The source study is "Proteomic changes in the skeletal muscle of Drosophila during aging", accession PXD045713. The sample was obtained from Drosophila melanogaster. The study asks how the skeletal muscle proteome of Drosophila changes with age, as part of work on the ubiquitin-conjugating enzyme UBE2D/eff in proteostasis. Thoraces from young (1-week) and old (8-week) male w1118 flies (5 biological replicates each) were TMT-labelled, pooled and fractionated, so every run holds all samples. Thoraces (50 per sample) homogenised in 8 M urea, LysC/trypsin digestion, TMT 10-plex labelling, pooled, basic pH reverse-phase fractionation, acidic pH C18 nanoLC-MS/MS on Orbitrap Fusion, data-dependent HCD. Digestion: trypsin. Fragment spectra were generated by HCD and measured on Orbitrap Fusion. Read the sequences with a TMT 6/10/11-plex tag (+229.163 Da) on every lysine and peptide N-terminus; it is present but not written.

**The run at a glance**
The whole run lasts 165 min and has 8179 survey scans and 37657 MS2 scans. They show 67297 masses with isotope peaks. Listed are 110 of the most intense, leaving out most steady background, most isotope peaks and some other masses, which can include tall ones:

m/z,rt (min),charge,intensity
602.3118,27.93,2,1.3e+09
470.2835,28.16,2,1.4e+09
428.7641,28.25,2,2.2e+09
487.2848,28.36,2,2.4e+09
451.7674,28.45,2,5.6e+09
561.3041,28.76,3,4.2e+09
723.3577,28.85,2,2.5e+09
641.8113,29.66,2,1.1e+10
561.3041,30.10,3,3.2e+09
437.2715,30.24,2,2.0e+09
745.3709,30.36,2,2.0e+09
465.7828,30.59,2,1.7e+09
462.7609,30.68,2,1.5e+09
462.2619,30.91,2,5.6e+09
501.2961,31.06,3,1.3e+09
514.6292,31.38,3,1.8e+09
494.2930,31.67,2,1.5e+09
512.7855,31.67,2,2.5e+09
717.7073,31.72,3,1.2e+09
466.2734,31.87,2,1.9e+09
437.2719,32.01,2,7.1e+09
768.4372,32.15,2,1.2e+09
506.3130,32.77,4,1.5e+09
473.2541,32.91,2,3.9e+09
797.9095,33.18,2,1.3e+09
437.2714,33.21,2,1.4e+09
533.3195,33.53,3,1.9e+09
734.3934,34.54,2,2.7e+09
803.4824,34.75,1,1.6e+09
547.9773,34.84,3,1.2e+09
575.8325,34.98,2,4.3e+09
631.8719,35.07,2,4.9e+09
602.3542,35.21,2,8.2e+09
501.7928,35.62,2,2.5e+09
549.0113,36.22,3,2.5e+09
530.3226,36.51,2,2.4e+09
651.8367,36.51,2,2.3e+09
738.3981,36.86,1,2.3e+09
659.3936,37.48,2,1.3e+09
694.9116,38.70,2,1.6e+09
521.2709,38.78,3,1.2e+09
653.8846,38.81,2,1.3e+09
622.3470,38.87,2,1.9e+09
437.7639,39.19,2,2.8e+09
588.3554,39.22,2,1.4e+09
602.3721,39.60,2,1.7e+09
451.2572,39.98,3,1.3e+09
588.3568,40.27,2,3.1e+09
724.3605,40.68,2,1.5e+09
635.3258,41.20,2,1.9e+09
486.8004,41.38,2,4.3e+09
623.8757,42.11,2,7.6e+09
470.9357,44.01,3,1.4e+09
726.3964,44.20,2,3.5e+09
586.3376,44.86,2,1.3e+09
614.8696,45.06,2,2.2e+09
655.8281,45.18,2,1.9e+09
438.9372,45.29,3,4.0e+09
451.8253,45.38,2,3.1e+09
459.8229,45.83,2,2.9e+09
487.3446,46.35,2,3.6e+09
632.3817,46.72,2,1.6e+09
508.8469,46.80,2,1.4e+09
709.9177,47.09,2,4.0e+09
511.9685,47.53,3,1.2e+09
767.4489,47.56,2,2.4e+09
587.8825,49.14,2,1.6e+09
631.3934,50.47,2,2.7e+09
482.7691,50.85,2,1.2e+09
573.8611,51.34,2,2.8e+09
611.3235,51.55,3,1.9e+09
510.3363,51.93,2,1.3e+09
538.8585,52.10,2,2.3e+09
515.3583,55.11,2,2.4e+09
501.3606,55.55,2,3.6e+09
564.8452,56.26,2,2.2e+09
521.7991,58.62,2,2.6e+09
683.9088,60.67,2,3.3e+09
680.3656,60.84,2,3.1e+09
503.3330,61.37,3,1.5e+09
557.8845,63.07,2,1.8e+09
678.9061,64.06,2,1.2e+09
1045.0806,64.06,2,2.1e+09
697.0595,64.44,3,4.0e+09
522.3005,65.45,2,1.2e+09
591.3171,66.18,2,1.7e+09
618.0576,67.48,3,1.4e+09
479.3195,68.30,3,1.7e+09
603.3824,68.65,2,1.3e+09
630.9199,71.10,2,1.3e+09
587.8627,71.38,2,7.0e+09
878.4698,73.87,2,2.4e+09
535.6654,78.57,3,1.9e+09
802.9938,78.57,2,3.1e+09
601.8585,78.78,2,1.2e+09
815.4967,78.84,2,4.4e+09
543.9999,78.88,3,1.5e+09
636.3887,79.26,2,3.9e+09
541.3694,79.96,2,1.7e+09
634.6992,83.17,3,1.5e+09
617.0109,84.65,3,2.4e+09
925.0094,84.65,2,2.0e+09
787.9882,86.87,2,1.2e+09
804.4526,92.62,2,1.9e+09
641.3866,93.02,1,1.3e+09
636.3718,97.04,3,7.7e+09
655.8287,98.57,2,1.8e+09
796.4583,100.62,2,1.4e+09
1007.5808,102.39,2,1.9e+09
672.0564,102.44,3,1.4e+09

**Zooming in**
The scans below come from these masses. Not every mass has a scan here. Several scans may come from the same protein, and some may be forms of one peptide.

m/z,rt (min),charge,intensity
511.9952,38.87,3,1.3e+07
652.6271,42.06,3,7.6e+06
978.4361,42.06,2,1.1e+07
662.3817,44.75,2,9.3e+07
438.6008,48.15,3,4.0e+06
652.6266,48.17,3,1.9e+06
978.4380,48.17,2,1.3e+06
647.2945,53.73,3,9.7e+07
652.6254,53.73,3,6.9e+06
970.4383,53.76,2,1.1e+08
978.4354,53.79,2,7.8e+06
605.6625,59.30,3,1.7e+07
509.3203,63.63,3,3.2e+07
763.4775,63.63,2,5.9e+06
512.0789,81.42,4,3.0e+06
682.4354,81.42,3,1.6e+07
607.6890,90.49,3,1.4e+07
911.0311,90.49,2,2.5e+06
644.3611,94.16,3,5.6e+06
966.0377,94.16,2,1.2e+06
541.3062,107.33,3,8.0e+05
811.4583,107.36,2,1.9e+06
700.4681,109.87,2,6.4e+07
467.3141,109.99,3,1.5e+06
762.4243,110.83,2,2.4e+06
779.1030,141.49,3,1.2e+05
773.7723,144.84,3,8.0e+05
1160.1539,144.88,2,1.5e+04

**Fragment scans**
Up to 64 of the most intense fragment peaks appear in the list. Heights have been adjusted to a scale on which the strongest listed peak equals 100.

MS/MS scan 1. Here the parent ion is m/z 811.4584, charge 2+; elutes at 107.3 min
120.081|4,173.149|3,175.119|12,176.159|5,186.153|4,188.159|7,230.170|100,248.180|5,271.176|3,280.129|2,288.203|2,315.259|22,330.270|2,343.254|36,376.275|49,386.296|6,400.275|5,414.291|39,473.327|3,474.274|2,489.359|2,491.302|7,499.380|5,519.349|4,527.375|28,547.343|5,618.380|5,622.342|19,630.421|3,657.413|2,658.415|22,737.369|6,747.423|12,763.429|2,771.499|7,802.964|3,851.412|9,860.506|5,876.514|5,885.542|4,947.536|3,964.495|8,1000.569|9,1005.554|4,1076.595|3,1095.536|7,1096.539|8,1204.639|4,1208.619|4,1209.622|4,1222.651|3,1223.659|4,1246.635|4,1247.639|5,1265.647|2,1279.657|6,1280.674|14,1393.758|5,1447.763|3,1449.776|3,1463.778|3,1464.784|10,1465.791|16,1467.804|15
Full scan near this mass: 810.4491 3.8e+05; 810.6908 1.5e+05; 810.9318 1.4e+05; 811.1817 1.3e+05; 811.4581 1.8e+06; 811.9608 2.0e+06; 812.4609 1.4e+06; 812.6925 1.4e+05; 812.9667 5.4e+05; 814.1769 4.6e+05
Marked peaks:
y1 +K	376.275
y2 +D	491.302
y3 +M	622.342
y4 +D	737.369
y5 +N	851.412
y6 +L	964.495
y7 +M	1095.536
y8 +L	1208.619
y9 +A	1279.657
b1 +L	343.254
b2 +A	414.291
b3 +L	527.375
b4 +M	658.415
b5 +L	771.499
b6 +N	885.542
b7 +D	1000.569
b9 +MD	1246.635
y2-NH3	474.274
a1	315.259
a2	386.296
a3	499.380
a4	630.421
intact tag	230.170
y7 13C	1096.539
y8 13C	1209.622
b9 13C	1247.639
Interpretation: LALMLNDMDK
P(correct): 0.99
Runners-up: -
Source protein: 26S proteasome non-ATPase regulatory subunit 2 (Rpn1, Q9VW54)
Further peaks fit a co-eluting peptide: LGFAELSTSSILR [z=2] - y1 175.119, y2 288.203, b2 400.275, b3 547.343, b4 618.380, b5 747.423, y7 763.429, b6 860.506, y8 876.514, b7 947.536, y9 1005.554, y10 1076.595, b10 1222.651, y11 1223.659, y12 1280.674

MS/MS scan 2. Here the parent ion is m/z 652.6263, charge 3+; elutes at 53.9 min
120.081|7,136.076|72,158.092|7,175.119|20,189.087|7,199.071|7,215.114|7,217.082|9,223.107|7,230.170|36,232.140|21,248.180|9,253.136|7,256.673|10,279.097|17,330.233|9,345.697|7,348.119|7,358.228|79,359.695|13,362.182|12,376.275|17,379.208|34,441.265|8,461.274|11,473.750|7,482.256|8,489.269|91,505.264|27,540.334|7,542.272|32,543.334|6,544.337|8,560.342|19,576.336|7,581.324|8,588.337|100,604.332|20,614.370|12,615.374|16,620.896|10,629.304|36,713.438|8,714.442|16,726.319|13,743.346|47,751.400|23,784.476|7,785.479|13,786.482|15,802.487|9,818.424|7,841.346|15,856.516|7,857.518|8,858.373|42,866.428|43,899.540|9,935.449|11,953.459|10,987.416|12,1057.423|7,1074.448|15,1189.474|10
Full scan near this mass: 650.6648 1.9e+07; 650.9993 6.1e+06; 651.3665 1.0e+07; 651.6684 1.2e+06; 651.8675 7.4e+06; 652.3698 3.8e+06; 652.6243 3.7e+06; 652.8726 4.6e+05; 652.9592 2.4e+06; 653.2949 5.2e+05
Marked peaks:
y1 +R	175.119
y2 +G	232.140
y3 +F	379.208
y4 +Y	542.272
y5 +S	629.304
y6 +N	743.346
y7 +D	858.373
y8 +E	987.416
y9 +S	1074.448
y10 +D	1189.474
b1 +Q	358.228
b2 +M[+15.9949]	505.264
b3 +V	604.332
y1-NH3	158.092
y2-NH3	215.114
y3-NH3	362.182
y7-NH3	841.346
y9-NH3	1057.423
b2-CH4SO	441.265
b3-CH4SO	540.334
b5-CH4SO	818.424
a1	330.233
a3	576.336
internal SE-CO	189.087
internal SE-H2O	199.071
internal SE	217.082
internal YD	279.097
imm F	120.081
imm Y	136.076
intact tag	230.170
Interpretation: QM[+15.9949]VYDSEDNSYFGR
P(correct): 0.99
Runners-up: -
Source protein: Sodium/potassium-transporting ATPase subunit beta-2 (nrv2, Q24048)

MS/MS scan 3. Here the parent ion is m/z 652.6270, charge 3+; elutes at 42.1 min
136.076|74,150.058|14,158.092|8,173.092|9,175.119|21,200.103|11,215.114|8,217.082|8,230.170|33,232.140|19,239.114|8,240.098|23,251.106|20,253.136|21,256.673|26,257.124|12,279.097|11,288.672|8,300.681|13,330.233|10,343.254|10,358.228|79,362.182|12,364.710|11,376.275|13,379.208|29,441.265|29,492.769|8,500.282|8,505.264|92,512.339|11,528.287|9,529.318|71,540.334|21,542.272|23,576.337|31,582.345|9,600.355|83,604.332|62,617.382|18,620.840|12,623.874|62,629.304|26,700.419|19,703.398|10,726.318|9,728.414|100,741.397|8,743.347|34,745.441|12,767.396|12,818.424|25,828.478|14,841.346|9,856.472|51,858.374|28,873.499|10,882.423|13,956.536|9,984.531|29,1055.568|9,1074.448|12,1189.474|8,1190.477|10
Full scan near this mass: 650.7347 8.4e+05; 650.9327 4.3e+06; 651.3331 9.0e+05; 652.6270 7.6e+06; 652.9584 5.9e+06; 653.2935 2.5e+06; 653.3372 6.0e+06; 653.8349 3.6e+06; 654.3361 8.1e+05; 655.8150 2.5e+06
The same precursor as scan 2, but 12 min earlier. Shared peaks include that scan's y2, y3, y4, y5, y6, y7, y9 and y10.
Marked peaks:
y1 +R	175.119
y2 +G	232.140
y3 +F	379.208
y4 +Y	542.272
y5 +S	629.304
y6 +N	743.347
y7 +D	858.374
y9 +SE	1074.448
y10 +D	1189.474
b1 +Q	358.228
b2 +M[+15.9949]	505.264
b3 +V	604.332
b4 +Y	767.396
b5 +D	882.423
y1-NH3	158.092
y2-NH3	215.114
y3-NH3	362.182
y7-NH3	841.346
b2-CH4SO	441.265
b3-CH4SO	540.334
b4-CH4SO	703.398
b5-CH4SO	818.424
a1	330.233
a3	576.337
internal SE	217.082
internal YD	279.097
imm Y	136.076
intact tag	230.170
y10 13C	1190.477
Interpretation: QM[+15.9949]VYDSEDNSYFGR
P(correct): 0.99
Runners-up: -
Source protein: Sodium/potassium-transporting ATPase subunit beta-2 (nrv2, Q24048)

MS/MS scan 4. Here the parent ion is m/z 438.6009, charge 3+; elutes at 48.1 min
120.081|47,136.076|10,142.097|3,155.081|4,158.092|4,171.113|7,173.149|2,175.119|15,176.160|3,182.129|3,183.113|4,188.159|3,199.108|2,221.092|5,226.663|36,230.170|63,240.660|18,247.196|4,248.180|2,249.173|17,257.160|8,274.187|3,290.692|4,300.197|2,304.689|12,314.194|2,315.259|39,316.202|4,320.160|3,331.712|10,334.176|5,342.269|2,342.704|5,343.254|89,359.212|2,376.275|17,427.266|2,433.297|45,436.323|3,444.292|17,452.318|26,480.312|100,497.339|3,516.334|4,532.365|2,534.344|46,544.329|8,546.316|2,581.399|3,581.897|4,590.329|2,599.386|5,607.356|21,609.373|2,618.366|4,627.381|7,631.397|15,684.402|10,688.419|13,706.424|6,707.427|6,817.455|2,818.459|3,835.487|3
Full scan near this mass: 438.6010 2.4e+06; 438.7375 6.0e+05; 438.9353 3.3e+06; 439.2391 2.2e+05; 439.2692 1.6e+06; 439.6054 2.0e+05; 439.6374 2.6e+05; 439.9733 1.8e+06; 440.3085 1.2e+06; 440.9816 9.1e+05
Marked peaks:
y1 +R	175.119
y2 +V	274.187
y4 +GL	444.292
y5 +Y	607.356
y6 +V	706.424
b1 +L	343.254
b2 +H	480.312
b2^2+	240.660
b3^2+ +Q	304.689
y1-NH3	158.092
y2-NH3	257.160
y4-NH3	427.266
y5-NH3	590.329
y7-NH3	817.455
a1	315.259
a2	452.318
internal GL	171.113
internal YG	221.092
internal VYG	320.160
internal YGL	334.176
imm Y	136.076
intact tag	230.170
Interpretation: LHQVYGLVR
P(correct): 0.95
Runners-up: -
Source protein: Apolipoprotein lipid transfer particle (Apoltp, Q7KTG2)
Further peaks fit a co-eluting peptide: IHFGPTGK [z=3] - y1 376.275, y2 433.297, y3 534.344, b3 627.381, y4 631.397, b4 684.402, y5 688.419, y6 835.487

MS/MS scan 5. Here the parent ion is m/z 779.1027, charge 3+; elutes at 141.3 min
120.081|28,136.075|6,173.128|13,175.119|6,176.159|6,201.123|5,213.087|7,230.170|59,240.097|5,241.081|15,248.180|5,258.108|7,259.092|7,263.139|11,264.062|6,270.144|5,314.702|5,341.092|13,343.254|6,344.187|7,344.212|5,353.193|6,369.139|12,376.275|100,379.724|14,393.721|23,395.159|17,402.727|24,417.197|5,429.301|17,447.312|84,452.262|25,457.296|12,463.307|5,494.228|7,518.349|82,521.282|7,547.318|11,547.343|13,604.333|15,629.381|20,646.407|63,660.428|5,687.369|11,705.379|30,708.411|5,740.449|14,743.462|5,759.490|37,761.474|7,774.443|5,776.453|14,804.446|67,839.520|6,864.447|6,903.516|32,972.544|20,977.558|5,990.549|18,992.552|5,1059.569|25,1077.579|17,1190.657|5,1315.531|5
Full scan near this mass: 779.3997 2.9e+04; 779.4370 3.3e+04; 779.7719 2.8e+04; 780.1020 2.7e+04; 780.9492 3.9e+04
Marked peaks:
y1 +K	376.275
y2 +A	447.312
y3 +A	518.349
y4 +Q	646.407
y5 +L	759.490
b1 +N	344.212
b2 +I	457.296
b3 +M[+15.9949]	604.333
b4 +T	705.379
b5 +V	804.446
b6 +V	903.516
b7 +S	990.549
b8 +S	1077.579
b9 +I	1190.657
y4-NH3	629.381
b4-H2O	687.369
b5-CH4SO	740.449
b6-CH4SO	839.520
b7-H2O	972.544
b8-H2O	1059.569
a2	429.301
a5	776.453
internal TV-CO	173.128
internal TV	201.123
internal EQ-H2O	240.097
internal EE-H2O	241.081
internal EQ	258.108
internal EE	259.092
internal SSIE	417.197
intact tag	230.170
Interpretation: NIM[+15.9949]TVVSSIEEQLQAAK
P(correct): 0.99
Runners-up: -
Source protein: Apolipoprotein lipid transfer particle (Apoltp, Q7KTG2)

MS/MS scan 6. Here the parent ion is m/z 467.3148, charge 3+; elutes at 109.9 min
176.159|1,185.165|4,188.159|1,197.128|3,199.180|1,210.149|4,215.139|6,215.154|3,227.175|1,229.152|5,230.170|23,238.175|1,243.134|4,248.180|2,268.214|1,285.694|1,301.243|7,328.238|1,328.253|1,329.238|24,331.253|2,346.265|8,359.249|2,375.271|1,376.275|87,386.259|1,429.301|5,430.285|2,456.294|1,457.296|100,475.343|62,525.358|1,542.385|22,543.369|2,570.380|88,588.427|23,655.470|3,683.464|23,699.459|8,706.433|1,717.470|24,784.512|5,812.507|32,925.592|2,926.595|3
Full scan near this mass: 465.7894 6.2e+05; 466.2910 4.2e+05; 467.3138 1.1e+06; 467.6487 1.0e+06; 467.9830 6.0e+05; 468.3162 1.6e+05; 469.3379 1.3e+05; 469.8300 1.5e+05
Marked peaks:
y1 +K	376.275
y2 +V	475.343
y2^2+	238.175
y3 +L	588.427
y4 +E	717.470
b1 +V	329.238
b2 +Q	457.296
b3 +L	570.380
b4 +I	683.464
b5 +E	812.507
b6 +L	925.592
y1-NH3	359.249
y4-H2O	699.459
a1	301.243
a2	429.301
a3	542.385
a4	655.470
a5	784.512
internal LI-CO	199.180
internal IE-CO	215.139
internal LI	227.175
internal IE	243.134
intact tag	230.170
Interpretation: VQLIELVK
P(correct): 0.99
Runners-up: -
Source protein: 26S proteasome non-ATPase regulatory subunit 2 (Rpn1, Q9VW54)

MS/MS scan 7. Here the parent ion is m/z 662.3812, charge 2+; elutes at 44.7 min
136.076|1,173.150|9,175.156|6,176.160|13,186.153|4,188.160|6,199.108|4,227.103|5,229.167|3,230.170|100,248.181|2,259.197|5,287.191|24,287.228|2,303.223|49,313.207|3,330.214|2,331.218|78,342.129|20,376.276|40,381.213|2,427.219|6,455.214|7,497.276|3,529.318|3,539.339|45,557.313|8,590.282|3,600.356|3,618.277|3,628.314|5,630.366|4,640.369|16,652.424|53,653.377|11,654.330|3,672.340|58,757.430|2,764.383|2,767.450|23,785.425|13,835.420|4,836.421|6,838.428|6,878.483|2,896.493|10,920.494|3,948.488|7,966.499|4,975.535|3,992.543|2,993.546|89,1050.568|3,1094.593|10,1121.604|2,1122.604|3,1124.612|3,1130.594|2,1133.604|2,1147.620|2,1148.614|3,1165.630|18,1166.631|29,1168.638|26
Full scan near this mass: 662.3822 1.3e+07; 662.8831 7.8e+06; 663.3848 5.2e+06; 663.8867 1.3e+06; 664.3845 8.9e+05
Marked peaks:
y1 +K	376.276
y2 +Y	539.339
y3 +I	652.424
y4 +D	767.450
y5 +E	896.493
y6 +P	993.546
y6^2+	497.276
b1 +T	331.218
b3 +PE	557.313
b4 +D	672.340
b5 +I	785.425
b6 +Y	948.488
y5-H2O	878.483
y6-H2O	975.535
b4-H2O	654.330
a1	303.223
a3	529.318
a5	757.430
a6	920.494
parent-H2O^2+	653.377
internal PE-CO	199.108
internal PE	227.103
internal PED	342.129
internal PEDI	455.214
internal PEDIY	618.277
imm Y	136.076
intact tag	230.170
Interpretation: TPEDIYK
P(correct): 0.99
Runners-up: -
Source protein: 26S proteasome non-ATPase regulatory subunit 2 (Rpn1, Q9VW54)

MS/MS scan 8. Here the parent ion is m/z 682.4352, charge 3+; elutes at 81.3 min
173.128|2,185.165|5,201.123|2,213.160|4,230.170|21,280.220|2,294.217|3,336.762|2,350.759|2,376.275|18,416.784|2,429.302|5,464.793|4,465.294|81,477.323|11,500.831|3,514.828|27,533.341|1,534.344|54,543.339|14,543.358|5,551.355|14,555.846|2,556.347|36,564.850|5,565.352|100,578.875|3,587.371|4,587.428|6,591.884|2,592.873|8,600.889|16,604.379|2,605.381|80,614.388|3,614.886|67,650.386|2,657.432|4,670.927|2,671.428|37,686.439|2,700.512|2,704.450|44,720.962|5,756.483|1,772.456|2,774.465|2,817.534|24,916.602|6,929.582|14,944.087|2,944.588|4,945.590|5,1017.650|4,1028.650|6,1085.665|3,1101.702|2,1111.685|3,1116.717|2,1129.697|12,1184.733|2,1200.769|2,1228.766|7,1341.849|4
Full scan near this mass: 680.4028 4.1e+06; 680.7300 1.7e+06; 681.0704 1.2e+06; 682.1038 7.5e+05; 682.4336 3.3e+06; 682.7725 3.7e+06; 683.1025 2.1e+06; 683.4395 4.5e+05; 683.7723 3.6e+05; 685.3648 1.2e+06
Marked peaks:
y1 +K	376.275
y2 +T	477.323
y3 +G	534.344
y4 +A	605.381
y5 +V	704.450
y6 +L	817.534
y7 +V	916.602
y8 +T	1017.650
y9 +V	1116.717
b1 +K	587.428
b1^2+	294.217
b2 +I	700.512
b2^2+	350.759
b5 +GGD	929.582
b5^2+	465.294
b6 +V	1028.650
b6^2+	514.828
b7 +T	1129.697
b7^2+	565.352
b8 +V	1228.766
b8^2+	614.886
b9 +L	1341.849
b9^2+	671.428
b10^2+ +V	720.962
b11^2+ +A	756.483
y4-H2O	587.371
y5-H2O	686.439
b7-H2O	1111.685
b7-H2O^2+	556.347
a7	1101.702
a8	1200.769
internal VT-CO	173.128
internal VL-CO	185.165
internal VT	201.123
internal VL	213.160
intact tag	230.170
Interpretation: KIGGDVTVLVAGTK
P(correct): 0.99
Runners-up: -
Source protein: LD07532p (wal, Q7KLW5)

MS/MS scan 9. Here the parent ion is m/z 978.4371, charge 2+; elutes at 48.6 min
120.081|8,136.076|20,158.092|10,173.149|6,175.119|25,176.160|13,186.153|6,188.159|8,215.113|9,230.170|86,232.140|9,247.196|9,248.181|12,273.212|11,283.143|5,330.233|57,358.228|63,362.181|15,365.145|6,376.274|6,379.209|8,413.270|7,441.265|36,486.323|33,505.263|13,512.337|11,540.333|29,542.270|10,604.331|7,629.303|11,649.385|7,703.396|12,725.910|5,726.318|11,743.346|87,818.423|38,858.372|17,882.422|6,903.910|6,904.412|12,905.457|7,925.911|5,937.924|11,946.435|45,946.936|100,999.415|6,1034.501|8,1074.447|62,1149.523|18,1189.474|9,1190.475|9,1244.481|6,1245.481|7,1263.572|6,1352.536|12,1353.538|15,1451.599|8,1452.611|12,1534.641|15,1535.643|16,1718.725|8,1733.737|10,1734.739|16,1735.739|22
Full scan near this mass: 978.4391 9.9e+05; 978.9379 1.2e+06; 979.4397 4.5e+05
The same neutral mass as scan 3, at another charge, but 6 min later. Shared peaks include scan 3's y2, y3, y4, y5, y6, y7, y9 and y10.
Marked peaks:
y1 +R	175.119
y2 +G	232.140
y3 +F	379.209
y4 +Y	542.270
y5 +S	629.303
y6 +N	743.346
y7 +D	858.372
y9 +SE	1074.447
y10 +D	1189.474
y11 +Y	1352.536
y12 +V	1451.599
b1 +Q	358.228
b2 +M[+15.9949]	505.263
b3 +V	604.331
b5 +YD	882.422
y1-NH3	158.092
y2-NH3	215.113
y3-NH3	362.181
y13-CH4SO	1534.641
b2-CH4SO	441.265
b3-CH4SO	540.333
b4-CH4SO	703.396
b5-CH4SO	818.423
b6-CH4SO	905.457
b7-CH4SO	1034.501
b8-CH4SO	1149.523
b9-CH4SO	1263.572
a1	330.233
parent-CH4SO^2+	946.435
internal NSY	365.145
imm F	120.081
imm Y	136.076
intact tag	230.170
parent-CH4SO^2+ 13C	946.936
y10 13C	1190.475
y11 13C	1353.538
y12 13C	1452.611
y13-CH4SO 13C	1535.643
Interpretation: QM[+15.9949]VYDSEDNSYFGR
P(correct): 0.99
Runners-up: -
Source protein: Sodium/potassium-transporting ATPase subunit beta-2 (nrv2, Q24048)

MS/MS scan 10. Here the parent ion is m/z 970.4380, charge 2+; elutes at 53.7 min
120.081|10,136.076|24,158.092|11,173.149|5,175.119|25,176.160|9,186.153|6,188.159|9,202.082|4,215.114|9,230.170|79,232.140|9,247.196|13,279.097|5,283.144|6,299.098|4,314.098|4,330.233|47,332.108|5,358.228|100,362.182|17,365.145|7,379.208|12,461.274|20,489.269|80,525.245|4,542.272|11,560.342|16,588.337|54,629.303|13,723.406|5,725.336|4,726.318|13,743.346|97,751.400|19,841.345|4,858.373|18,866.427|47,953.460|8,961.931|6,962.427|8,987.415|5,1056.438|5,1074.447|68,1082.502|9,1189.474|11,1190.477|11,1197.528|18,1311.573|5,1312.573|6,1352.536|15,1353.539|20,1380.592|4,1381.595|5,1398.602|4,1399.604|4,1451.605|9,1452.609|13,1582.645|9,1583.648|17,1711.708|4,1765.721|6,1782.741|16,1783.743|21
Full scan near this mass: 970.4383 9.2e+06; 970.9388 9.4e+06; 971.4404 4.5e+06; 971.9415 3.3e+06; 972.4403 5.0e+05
Compared with scan 2, this peptide measures about 16.00 Da lighter. The peaks in common include scan 2's y3, y4, y5, y6, y7, y8, y9 and y10. Moved by the same mass: scan 2's b2 to 489.269, b3 to 588.337.
Marked peaks:
y1 +R	175.119
y2 +G	232.140
y3 +F	379.208
y4 +Y	542.272
y5 +S	629.303
y6 +N	743.346
y7 +D	858.373
y8 +E	987.415
y9 +S	1074.447
y10 +D	1189.474
y11 +Y	1352.536
y12 +V	1451.605
y13 +M	1582.645
b1 +Q	358.228
b2 +M	489.269
b3 +V	588.337
b4 +Y	751.400
b5 +D	866.427
b6 +S	953.460
b7 +E	1082.502
b8 +D	1197.528
b9 +N	1311.573
b10 +S	1398.602
y1-NH3	158.092
y2-NH3	215.114
y3-NH3	362.182
y4-NH3	525.245
y6-H2O	725.336
y7-NH3	841.345
y9-H2O	1056.438
b10-H2O	1380.592
a1	330.233
a2	461.274
a3	560.342
a4	723.406
parent-NH3^2+	961.931
internal NS	202.082
internal YD	279.097
internal DSE-H2O	314.098
internal DSE	332.108
internal NSY	365.145
imm F	120.081
imm Y	136.076
intact tag	230.170
parent-NH3^2+ 13C	962.427
y10 13C	1190.477
b9 13C	1312.573
y11 13C	1353.539
b10-H2O 13C	1381.595
b10 13C	1399.604
y12 13C	1452.609
Interpretation: QMVYDSEDNSYFGR
P(correct): 0.99
Runners-up: -
Source protein: Sodium/potassium-transporting ATPase subunit beta-2 (nrv2, Q24048)

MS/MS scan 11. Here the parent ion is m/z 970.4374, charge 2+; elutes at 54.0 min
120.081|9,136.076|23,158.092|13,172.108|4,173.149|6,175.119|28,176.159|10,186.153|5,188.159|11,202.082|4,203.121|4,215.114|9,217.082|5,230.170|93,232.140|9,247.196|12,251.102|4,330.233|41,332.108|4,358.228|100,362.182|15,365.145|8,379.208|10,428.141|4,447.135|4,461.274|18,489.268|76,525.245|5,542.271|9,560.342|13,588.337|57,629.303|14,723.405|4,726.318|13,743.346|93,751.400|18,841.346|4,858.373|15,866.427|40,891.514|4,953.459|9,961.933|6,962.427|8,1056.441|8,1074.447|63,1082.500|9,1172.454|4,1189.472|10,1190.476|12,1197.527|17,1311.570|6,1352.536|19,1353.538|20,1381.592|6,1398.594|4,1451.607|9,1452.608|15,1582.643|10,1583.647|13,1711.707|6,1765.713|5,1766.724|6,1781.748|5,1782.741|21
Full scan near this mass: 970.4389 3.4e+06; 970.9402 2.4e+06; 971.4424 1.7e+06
The same precursor as scan 10 and at about the same time. The peaks in common include that scan's y5, y6, y7, y9, y10, y11, y12 and y13.
Marked peaks:
y1 +R	175.119
y2 +G	232.140
y3 +F	379.208
y4 +Y	542.271
y5 +S	629.303
y6 +N	743.346
y7 +D	858.373
y9 +SE	1074.447
y10 +D	1189.472
y11 +Y	1352.536
y12 +V	1451.607
y13 +M	1582.643
b1 +Q	358.228
b2 +M	489.268
b3 +V	588.337
b4 +Y	751.400
b5 +D	866.427
b6 +S	953.459
b7 +E	1082.500
b8 +D	1197.527
b9 +N	1311.570
b10 +S	1398.594
y1-NH3	158.092
y2-NH3	215.114
y3-NH3	362.182
y4-NH3	525.245
y7-NH3	841.346
y9-H2O	1056.441
y10-NH3	1172.454
a1	330.233
a2	461.274
a3	560.342
a4	723.405
internal NS	202.082
internal SE	217.082
internal SY	251.102
internal DSE	332.108
internal NSY	365.145
internal DSED	447.135
imm F	120.081
imm Y	136.076
intact tag	230.170
y10 13C	1190.476
y11 13C	1353.538
y12 13C	1452.608
y13 13C	1583.647
Interpretation: QMVYDSEDNSYFGR
P(correct): 0.99
Runners-up: -
Source protein: Sodium/potassium-transporting ATPase subunit beta-2 (nrv2, Q24048)

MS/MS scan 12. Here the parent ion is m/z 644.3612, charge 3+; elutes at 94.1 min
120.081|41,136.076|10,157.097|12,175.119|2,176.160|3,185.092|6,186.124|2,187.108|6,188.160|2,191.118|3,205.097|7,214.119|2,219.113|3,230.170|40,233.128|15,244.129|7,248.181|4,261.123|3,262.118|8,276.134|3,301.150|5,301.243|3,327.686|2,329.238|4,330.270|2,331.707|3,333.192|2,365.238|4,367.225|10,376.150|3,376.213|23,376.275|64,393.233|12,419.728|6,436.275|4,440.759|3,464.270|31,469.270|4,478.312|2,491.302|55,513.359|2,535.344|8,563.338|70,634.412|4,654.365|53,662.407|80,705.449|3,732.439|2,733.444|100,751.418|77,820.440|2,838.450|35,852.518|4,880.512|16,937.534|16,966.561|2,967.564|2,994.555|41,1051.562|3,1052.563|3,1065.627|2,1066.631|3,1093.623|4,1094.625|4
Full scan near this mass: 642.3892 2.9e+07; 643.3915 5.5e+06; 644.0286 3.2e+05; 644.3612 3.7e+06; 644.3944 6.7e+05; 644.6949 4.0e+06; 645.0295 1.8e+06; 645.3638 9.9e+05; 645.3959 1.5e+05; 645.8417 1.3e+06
Marked peaks:
y1 +K	376.275
y2 +D	491.302
y3 +Y	654.365
y3^2+	327.686
y4 +P	751.418
y4^2+	376.213
y5 +S	838.450
y5^2+	419.728
y8 +GGV	1051.562
b1 +Y	393.233
b2 +A	464.270
b3 +V	563.338
b4 +V	662.407
b5 +A	733.444
b6 +F	880.512
b7 +G	937.534
b8 +G	994.555
b9 +V	1093.623
y5-H2O	820.440
a1	365.238
a2	436.275
a3	535.344
a4	634.412
a5	705.449
a6	852.518
a8	966.561
a9	1065.627
internal GV	157.097
internal SP	185.092
internal VS	187.108
internal AF-CO	191.118
internal FG	205.097
internal GGV	214.119
internal AF	219.113
internal PY-CO	233.128
internal GVS	244.129
internal PY	261.123
internal FGG	262.118
internal AFG	276.134
internal GGVS	301.150
internal PYD	376.150
imm F	120.081
imm Y	136.076
intact tag	230.170
a8 13C	967.564
y8 13C	1052.563
b9 13C	1094.625
Interpretation: YAVVAFGGVSPYDK
P(correct): 0.99
Runners-up: -
Source protein: Apolipoprotein lipid transfer particle (Apoltp, Q7KTG2)

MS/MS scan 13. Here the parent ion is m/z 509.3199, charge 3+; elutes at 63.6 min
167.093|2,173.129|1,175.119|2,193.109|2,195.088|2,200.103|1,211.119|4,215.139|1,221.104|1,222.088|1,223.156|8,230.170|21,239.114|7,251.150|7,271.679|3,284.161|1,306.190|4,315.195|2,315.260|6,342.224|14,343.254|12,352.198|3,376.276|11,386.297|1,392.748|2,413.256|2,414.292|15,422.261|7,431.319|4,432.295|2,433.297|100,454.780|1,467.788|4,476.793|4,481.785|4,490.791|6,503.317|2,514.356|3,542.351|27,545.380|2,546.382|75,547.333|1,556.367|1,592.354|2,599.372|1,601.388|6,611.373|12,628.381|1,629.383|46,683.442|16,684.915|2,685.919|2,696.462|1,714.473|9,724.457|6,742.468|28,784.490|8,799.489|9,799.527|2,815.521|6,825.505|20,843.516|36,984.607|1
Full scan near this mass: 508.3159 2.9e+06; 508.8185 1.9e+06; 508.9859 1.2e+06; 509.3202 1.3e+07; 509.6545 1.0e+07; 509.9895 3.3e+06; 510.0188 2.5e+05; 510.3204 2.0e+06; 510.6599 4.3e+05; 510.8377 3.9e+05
Marked peaks:
y1 +K	376.276
y2 +G	433.297
y3 +L	546.382
y4 +H	683.442
y4^2+	342.224
y5 +T	784.490
y5^2+	392.748
y7 +SL	984.607
y9^2+ +AQ	592.354
b1 +I	343.254
b2 +A	414.292
b3 +Q	542.351
b4 +S	629.383
b5 +L	742.468
b6 +T	843.516
b7^2+ +H	490.791
b8^2+ +L	547.333
b4-H2O	611.373
b5-H2O	724.457
b6-H2O	825.505
b7-H2O^2+	481.785
a1	315.260
a2	386.297
a3	514.356
a4	601.388
a5	714.473
a6	815.521
parent-H2O^3+	503.317
internal AQ	200.103
internal TH-CO	211.119
internal LT	215.139
internal TH-H2O	221.104
internal HL-CO	223.156
internal TH	239.114
internal HL	251.150
internal LTH	352.198
intact tag	230.170
Interpretation: IAQSLTHLGK
P(correct): 0.99
Runners-up: -
Source protein: 26S proteasome non-ATPase regulatory subunit 2 (Rpn1, Q9VW54)

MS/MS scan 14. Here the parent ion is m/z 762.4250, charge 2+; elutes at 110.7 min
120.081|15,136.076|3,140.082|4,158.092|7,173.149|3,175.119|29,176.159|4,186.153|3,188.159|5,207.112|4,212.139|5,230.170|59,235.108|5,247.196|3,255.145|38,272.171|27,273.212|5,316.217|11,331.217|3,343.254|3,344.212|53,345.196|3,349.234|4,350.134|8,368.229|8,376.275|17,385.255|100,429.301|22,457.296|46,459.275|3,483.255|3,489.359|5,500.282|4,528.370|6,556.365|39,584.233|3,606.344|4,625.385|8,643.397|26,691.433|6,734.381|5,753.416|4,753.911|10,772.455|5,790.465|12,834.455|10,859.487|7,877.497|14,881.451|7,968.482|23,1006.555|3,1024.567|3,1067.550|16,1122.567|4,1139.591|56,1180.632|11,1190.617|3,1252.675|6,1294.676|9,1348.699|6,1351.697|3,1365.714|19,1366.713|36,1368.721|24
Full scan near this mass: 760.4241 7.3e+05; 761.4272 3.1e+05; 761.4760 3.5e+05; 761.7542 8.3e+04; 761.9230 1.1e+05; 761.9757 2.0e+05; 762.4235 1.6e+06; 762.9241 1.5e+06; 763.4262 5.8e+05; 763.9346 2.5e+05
Marked peaks:
y1 +R	175.119
y2 +P	272.171
y3 +L	385.255
y4 +D	500.282
y6 +SF	734.381
y7 +F	881.451
y8 +S	968.482
y9 +V	1067.550
y10 +L	1180.632
b1 +N	344.212
b2 +L	457.296
b3 +V	556.365
b4 +S	643.397
b5 +F	790.465
b6 +S	877.497
b7 +F	1024.567
b8 +D	1139.591
b9 +L	1252.675
y1-NH3	158.092
y2-NH3	255.145
y3-NH3	368.229
y4-NH3	483.255
b4-H2O	625.385
b5-H2O	772.455
b6-H2O	859.487
b7-H2O	1006.555
b8-NH3	1122.567
a1	316.217
a2	429.301
a3	528.370
parent-H2O^2+	753.416
parent-NH3^2+	753.911
internal SF-CO	207.112
internal SF	235.108
internal SFD	350.134
imm F	120.081
intact tag	230.170
Interpretation: NLVSFSFDLPR
P(correct): 0.99
Runners-up: -
Source protein: Apolipoprotein lipid transfer particle (Apoltp, Q7KTG2)

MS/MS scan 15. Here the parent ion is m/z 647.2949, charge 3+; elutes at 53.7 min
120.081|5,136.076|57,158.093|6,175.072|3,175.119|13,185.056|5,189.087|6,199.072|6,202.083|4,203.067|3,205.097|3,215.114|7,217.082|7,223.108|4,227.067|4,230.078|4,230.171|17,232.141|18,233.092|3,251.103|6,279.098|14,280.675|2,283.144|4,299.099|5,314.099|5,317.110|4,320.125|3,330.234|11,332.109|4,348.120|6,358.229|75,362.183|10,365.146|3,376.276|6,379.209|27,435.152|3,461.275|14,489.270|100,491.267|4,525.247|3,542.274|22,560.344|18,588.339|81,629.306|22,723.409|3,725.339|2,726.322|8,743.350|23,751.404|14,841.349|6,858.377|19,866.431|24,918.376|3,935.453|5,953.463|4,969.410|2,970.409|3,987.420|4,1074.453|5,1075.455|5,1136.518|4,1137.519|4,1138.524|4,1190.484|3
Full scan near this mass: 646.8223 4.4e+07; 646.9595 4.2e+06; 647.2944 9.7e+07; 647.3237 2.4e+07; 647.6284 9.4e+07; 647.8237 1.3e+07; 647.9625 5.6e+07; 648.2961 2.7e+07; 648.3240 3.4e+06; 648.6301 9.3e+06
The same neutral mass as scan 10, in a different charge state and at about the same time. Recurring here: that scan's y2, y3, y4, y5, y6, y7, y8 and y9.
Marked peaks:
y1 +R	175.119
y2 +G	232.141
y3 +F	379.209
y4 +Y	542.274
y5 +S	629.306
y6 +N	743.350
y7 +D	858.377
y8 +E	987.420
y9 +S	1074.453
b1 +Q	358.229
b2 +M	489.270
b3 +V	588.339
b4 +Y	751.404
b5 +D	866.431
b6 +S	953.463
y1-NH3	158.093
y2-NH3	215.114
y3-NH3	362.183
y4-NH3	525.247
y6-H2O	725.339
y7-NH3	841.349
y8-H2O	969.410
b6-H2O	935.453
a1	330.234
a2	461.275
a3	560.344
a4	723.409
internal DS-CO	175.072
internal DS-H2O	185.056
internal SE-CO	189.087
internal SE-H2O	199.072
internal NS	202.083
internal DS	203.067
internal FG	205.097
internal SE	217.082
internal SY-CO	223.108
internal DN	230.078
internal SY-H2O	233.092
internal SY	251.103
internal YD	279.098
internal DNS-H2O	299.099
internal DSE-H2O	314.099
internal DNS	317.110
internal DSE	332.109
internal NSY	365.146
imm F	120.081
imm Y	136.076
intact tag	230.171
y8-H2O 13C	970.409
y9 13C	1075.455
Interpretation: QMVYDSEDNSYFGR
P(correct): 0.99
Runners-up: -
Source protein: Sodium/potassium-transporting ATPase subunit beta-2 (nrv2, Q24048)

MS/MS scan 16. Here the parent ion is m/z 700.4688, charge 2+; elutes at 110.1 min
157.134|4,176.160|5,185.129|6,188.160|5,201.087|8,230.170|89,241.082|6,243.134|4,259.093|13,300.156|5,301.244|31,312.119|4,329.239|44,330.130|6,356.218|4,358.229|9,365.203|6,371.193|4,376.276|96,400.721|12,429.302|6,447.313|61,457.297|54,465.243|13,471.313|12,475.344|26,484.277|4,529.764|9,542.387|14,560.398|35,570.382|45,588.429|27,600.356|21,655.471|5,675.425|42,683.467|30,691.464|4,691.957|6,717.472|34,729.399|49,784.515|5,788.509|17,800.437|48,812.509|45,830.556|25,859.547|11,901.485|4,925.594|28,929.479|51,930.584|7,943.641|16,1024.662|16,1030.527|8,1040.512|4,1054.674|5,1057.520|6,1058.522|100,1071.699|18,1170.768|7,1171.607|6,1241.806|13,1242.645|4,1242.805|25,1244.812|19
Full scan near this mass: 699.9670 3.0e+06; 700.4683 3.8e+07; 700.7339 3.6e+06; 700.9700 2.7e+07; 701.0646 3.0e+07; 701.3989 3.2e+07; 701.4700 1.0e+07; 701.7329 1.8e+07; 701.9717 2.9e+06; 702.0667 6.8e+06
The same neutral mass as scan 6, in a different charge state and at about the same time. Recurring here: that scan's b3, b4, b5, b6, y1, y2, y3 and y4.
Marked peaks:
y1 +K	376.276
y2 +V	475.344
y3 +L	588.429
y4 +E	717.472
y5 +I	830.556
y6 +L	943.641
y7 +Q	1071.699
b1 +V	329.239
b2 +Q	457.297
b3 +L	570.382
b4 +I	683.467
b5 +E	812.509
b6 +L	925.594
b7 +V	1024.662
y7-NH3	1054.674
a1	301.244
a2	429.302
a3	542.387
a4	655.471
a5	784.515
parent-H2O^2+	691.464
parent-NH3^2+	691.957
internal IE	243.134
internal LIE	356.218
internal QLIE	484.277
intact tag	230.170
Interpretation: VQLIELVK
P(correct): 0.99
Runners-up: -
Source protein: 26S proteasome non-ATPase regulatory subunit 2 (Rpn1, Q9VW54)

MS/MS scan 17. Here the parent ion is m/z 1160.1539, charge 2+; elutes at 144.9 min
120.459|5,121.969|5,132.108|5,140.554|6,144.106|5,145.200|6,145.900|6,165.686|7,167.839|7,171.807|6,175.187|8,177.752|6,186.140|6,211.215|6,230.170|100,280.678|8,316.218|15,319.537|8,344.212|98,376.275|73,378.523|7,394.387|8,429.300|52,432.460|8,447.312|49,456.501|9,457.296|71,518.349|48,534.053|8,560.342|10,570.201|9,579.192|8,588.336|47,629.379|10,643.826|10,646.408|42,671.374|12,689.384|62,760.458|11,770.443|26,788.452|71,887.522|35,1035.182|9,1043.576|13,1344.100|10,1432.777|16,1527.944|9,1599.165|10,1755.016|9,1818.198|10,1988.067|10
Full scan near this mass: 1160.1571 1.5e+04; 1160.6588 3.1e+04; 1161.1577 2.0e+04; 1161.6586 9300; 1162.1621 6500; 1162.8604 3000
Compared with scan 5, the neutral mass is about 15.99 Da lighter. Recurring here: scan 5's b1, b2, y1, y2, y3 and y4. Moved by the same mass: scan 5's b3 to 588.336, b4 to 689.384, b5 to 788.452, b6 to 887.522.
Marked peaks:
y1 +K	376.275
y2 +A	447.312
y3 +A	518.349
y4 +Q	646.408
b1 +N	344.212
b2 +I	457.296
b3 +M	588.336
b4 +T	689.384
b5 +V	788.452
b6 +V	887.522
y4-NH3	629.379
b4-H2O	671.374
b5-H2O	770.443
b8-H2O	1043.576
a1	316.218
a2	429.300
a3	560.342
a5	760.458
intact tag	230.170
Interpretation: NIMTVVSSIEEQLQAAK
P(correct): 0.99
Runners-up: -
Source protein: Apolipoprotein lipid transfer particle (Apoltp, Q7KTG2)

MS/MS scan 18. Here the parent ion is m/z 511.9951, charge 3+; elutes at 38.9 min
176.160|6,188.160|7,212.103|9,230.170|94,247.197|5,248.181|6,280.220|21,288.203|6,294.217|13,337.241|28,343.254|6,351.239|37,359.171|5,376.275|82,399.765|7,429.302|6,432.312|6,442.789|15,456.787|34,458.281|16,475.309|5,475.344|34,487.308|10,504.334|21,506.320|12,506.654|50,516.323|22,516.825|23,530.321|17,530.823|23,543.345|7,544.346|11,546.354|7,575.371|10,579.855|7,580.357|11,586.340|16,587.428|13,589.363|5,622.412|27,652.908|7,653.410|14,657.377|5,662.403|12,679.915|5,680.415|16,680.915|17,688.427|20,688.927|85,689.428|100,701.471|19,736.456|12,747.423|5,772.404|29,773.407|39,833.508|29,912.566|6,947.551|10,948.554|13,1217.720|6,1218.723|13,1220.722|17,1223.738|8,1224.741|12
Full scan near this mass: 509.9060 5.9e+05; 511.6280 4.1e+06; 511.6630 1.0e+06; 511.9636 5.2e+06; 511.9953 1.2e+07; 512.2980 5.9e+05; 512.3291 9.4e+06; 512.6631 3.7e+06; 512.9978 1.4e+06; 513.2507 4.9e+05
Marked peaks:
y1 +K	376.275
y2 +V	475.344
y3 +F	622.412
y4 +N	736.456
y5 +P	833.508
y6 +N	947.551
b1 +K	587.428
b1^2+	294.217
b2 +N	701.471
b2^2+	351.239
b3^2+ +P	399.765
b4 +N	912.566
b4^2+	456.787
b5^2+ +F	530.321
b6^2+ +V	579.855
parent-NH3^3+	506.320
internal PNF	359.171
intact tag	230.170
Interpretation: KNPNFVK
P(correct): 0.99
Runners-up: -
Source protein: 26S proteasome non-ATPase regulatory subunit 2 (Rpn1, Q9VW54)

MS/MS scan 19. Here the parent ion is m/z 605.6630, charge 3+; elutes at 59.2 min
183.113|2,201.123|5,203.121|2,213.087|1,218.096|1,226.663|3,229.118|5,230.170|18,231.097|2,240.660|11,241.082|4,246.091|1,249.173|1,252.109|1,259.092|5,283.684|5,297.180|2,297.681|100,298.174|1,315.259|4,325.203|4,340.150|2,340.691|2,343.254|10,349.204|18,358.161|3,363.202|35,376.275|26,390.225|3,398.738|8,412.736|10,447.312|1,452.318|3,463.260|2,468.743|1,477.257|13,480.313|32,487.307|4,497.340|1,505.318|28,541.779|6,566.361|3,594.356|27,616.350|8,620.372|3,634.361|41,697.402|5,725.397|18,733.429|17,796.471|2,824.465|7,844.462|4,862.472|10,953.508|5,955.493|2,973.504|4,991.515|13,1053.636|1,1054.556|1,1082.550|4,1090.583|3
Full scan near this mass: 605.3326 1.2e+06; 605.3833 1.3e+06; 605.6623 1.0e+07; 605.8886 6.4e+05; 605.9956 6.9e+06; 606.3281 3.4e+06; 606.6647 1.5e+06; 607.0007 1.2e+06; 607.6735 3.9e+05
Marked peaks:
y1 +K	376.275
y2 +E	505.318
y3 +E	634.361
y4 +V	733.429
y5 +E	862.472
y6 +E	991.515
y7 +V	1090.583
b1 +I	343.254
b2 +H	480.313
b2^2+	240.660
b3 +N	594.356
b3^2+	297.681
b4 +M	725.397
b4^2+	363.202
b5 +V	824.465
b5^2+	412.736
b6 +E	953.508
b6^2+	477.257
b7 +E	1082.550
b7^2+	541.779
y2-H2O	487.307
y3-H2O	616.350
y5-H2O	844.462
y6-H2O	973.504
b6-NH3^2+	468.743
a1	315.259
a2	452.318
a3	566.361
a4	697.402
a5	796.471
a7	1054.556
internal VE-CO	201.123
internal NM-CO	218.096
internal VE	229.118
internal EE-CO	231.097
internal EE-H2O	241.082
internal NM	246.091
internal HN	252.109
internal EE	259.092
internal VEE-H2O	340.150
internal VEE	358.161
intact tag	230.170
Interpretation: IHNMVEEVEEK
P(correct): 0.99
Runners-up: -
Source protein: Transmembrane GTPase Marf (Marf, Q7YU24)

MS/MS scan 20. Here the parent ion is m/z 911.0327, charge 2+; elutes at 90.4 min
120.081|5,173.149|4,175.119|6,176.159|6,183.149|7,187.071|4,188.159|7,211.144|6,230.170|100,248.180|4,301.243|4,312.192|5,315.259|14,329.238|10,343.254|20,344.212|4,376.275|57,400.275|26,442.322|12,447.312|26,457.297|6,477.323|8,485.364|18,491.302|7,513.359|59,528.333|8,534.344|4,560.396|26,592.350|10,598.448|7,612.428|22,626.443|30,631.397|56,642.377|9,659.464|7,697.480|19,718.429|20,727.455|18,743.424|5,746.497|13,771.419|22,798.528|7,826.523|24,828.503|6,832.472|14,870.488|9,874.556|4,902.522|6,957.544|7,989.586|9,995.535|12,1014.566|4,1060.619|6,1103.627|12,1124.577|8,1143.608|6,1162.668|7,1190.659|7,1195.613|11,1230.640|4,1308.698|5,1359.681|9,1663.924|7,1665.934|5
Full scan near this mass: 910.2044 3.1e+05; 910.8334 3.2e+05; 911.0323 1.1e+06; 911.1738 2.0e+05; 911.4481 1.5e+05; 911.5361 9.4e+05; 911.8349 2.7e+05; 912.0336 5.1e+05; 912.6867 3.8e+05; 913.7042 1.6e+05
Marked peaks:
y1 +K	376.275
y2 +T	477.323
y3 +G	534.344
y4 +P	631.397
y5 +S	718.429
y6 +N	832.472
y7 +Y	995.535
y8 +E	1124.577
y9 +A	1195.613
y10 +L	1308.698
b1 +L	343.254
b2 +G	400.275
b3 +L	513.359
b4 +L	626.443
b5 +A	697.480
b6 +E	826.523
b7 +Y	989.586
b8 +N	1103.627
b9 +S	1190.659
a1	315.259
a3	485.364
a4	598.448
a6	798.528
a9	1162.668
parent-NH3^2+	902.522
intact tag	230.170
Interpretation: LGLLAEYNSPGTK
P(correct): 0.99
Runners-up: -
Source protein: Apolipoprotein lipid transfer particle (Apoltp, Q7KTG2)

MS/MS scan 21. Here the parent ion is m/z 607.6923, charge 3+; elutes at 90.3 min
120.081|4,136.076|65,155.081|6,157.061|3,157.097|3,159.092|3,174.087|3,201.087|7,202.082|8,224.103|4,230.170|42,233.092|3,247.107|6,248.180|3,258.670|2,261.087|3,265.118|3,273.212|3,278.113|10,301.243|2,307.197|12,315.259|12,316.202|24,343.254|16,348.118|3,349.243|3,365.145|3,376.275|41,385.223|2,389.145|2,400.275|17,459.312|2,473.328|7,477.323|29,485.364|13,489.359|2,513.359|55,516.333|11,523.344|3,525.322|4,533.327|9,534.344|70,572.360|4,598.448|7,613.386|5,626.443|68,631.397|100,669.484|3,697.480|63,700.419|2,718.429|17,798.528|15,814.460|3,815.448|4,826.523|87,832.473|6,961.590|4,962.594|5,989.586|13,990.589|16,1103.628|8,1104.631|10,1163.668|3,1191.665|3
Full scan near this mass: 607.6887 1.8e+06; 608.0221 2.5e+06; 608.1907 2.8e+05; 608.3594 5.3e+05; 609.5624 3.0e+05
The same neutral mass as scan 20, in a different charge state and at about the same time. The peaks in common include scan 20's b7, b8, y1, y2, y3, y4, y5 and y6.
Marked peaks:
y1 +K	376.275
y2 +T	477.323
y3 +G	534.344
y4 +P	631.397
y4^2+	316.202
y5 +S	718.429
y6 +N	832.473
b1 +L	343.254
b2 +G	400.275
b3 +L	513.359
b4 +L	626.443
b5 +A	697.480
b6 +E	826.523
b7 +Y	989.586
b8 +N	1103.628
y2-H2O	459.312
y3-H2O	516.333
y3-H2O^2+	258.670
y4-H2O	613.386
y4-H2O^2+	307.197
y5-H2O	700.419
y6-H2O	814.460
y6-NH3	815.448
a1	315.259
a3	485.364
a4	598.448
a5	669.484
a6	798.528
a7	961.590
internal PG	155.081
internal NS-CO	174.087
internal AE	201.087
internal NS	202.082
internal YN	278.113
internal YNS	365.145
imm Y	136.076
intact tag	230.170
b7 13C	990.589
b8 13C	1104.631
Interpretation: LGLLAEYNSPGTK
P(correct): 0.90
Runners-up: -
Source protein: Apolipoprotein lipid transfer particle (Apoltp, Q7KTG2)

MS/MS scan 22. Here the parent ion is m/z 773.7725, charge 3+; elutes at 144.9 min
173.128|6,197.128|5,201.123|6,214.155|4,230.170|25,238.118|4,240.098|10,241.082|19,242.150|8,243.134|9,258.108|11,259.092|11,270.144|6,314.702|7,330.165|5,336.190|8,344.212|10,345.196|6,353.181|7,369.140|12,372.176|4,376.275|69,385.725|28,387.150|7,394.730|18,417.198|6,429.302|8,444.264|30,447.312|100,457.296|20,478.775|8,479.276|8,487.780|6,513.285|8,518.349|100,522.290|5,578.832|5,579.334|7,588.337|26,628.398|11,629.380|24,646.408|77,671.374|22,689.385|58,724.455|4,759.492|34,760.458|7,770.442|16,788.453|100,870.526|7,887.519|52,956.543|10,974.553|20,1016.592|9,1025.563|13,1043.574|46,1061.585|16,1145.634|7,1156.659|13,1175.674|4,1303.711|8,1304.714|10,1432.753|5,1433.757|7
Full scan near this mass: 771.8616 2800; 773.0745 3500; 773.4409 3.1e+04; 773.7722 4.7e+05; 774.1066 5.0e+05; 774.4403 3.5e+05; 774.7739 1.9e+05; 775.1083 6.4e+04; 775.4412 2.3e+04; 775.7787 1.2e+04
The same neutral mass as scan 17, in a different charge state and at about the same time. Recurring here: that scan's b3, b4, b5, b6, y1, y2, y3 and y4.
Marked peaks:
y1 +K	376.275
y2 +A	447.312
y3 +A	518.349
y4 +Q	646.408
y5 +L	759.492
y7 +EQ	1016.592
y8 +E	1145.634
b1 +N	344.212
b2 +I	457.296
b3 +M	588.337
b4 +T	689.385
b5 +V	788.453
b6 +V	887.519
b7 +S	974.553
b8 +S	1061.585
b10 +IE	1303.711
b11 +E	1432.753
y4-H2O	628.398
y4-NH3	629.380
y6-NH3	870.526
b4-H2O	671.374
b5-H2O	770.442
b7-H2O	956.543
b8-H2O	1043.574
b9-H2O	1156.659
a2	429.302
a5	760.458
internal TV-CO	173.128
internal TV	201.123
internal QL-CO	214.155
internal EQ-H2O	240.098
internal EE-H2O	241.082
internal QL	242.150
internal IE	243.134
internal EQ	258.108
internal EE	259.092
internal SIE	330.165
internal EEQ-H2O	369.140
internal IEE	372.176
internal EEQ	387.150
internal SSIE	417.198
intact tag	230.170
b10 13C	1304.714
b11 13C	1433.757
Interpretation: NIMTVVSSIEEQLQAAK
P(correct): 0.99
Runners-up: -
Source protein: Apolipoprotein lipid transfer particle (Apoltp, Q7KTG2)

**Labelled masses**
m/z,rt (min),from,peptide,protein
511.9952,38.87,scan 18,KNPNFVK,Rpn1
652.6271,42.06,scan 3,QM[+15.9949]VYDSEDNSYFGR,nrv2
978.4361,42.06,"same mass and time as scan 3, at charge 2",QM[+15.9949]VYDSEDNSYFGR,nrv2
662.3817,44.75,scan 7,TPEDIYK,Rpn1
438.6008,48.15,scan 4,LHQVYGLVR,Apoltp
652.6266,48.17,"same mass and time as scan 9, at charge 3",QM[+15.9949]VYDSEDNSYFGR,nrv2
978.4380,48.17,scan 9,QM[+15.9949]VYDSEDNSYFGR,nrv2
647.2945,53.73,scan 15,QMVYDSEDNSYFGR,nrv2
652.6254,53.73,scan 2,QM[+15.9949]VYDSEDNSYFGR,nrv2
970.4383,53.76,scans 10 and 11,QMVYDSEDNSYFGR,nrv2
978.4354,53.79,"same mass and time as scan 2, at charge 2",QM[+15.9949]VYDSEDNSYFGR,nrv2
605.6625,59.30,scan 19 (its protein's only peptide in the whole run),IHNMVEEVEEK,Marf (rests on one peptide)
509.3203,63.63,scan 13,IAQSLTHLGK,Rpn1
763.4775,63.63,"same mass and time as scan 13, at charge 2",IAQSLTHLGK,Rpn1
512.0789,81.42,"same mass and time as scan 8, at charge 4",KIGGDVTVLVAGTK,wal
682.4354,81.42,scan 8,KIGGDVTVLVAGTK,wal
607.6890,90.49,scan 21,LGLLAEYNSPGTK,Apoltp
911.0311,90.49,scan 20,LGLLAEYNSPGTK,Apoltp
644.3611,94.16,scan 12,YAVVAFGGVSPYDK,Apoltp
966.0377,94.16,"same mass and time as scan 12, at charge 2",YAVVAFGGVSPYDK,Apoltp
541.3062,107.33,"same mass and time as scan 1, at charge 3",LALMLNDMDK,Rpn1
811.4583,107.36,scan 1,LALMLNDMDK,Rpn1
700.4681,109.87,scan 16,VQLIELVK,Rpn1
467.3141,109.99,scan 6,VQLIELVK,Rpn1
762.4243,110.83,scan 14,NLVSFSFDLPR,Apoltp
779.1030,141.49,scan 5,NIM[+15.9949]TVVSSIEEQLQAAK,Apoltp
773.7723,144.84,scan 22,NIMTVVSSIEEQLQAAK,Apoltp
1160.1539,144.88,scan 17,NIMTVVSSIEEQLQAAK,Apoltp

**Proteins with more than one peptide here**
- Scans 1, 6, 7, 13, 16 and 18: 5 peptides of 26S proteasome non-ATPase regulatory subunit 2 (Rpn1, Q9VW54). These scans cover residues 178-185, 264-273, 340-346, 775-784 and 913-919 of its 919 residues.
- Scans 4, 5, 12, 14, 17, 20, 21 and 22: 5 peptides of Apolipoprotein lipid transfer particle (Apoltp, Q7KTG2). These scans cover residues 988-998, 1591-1603, 3639-3647, 4062-4078 and 4084-4097 of its 4333 residues.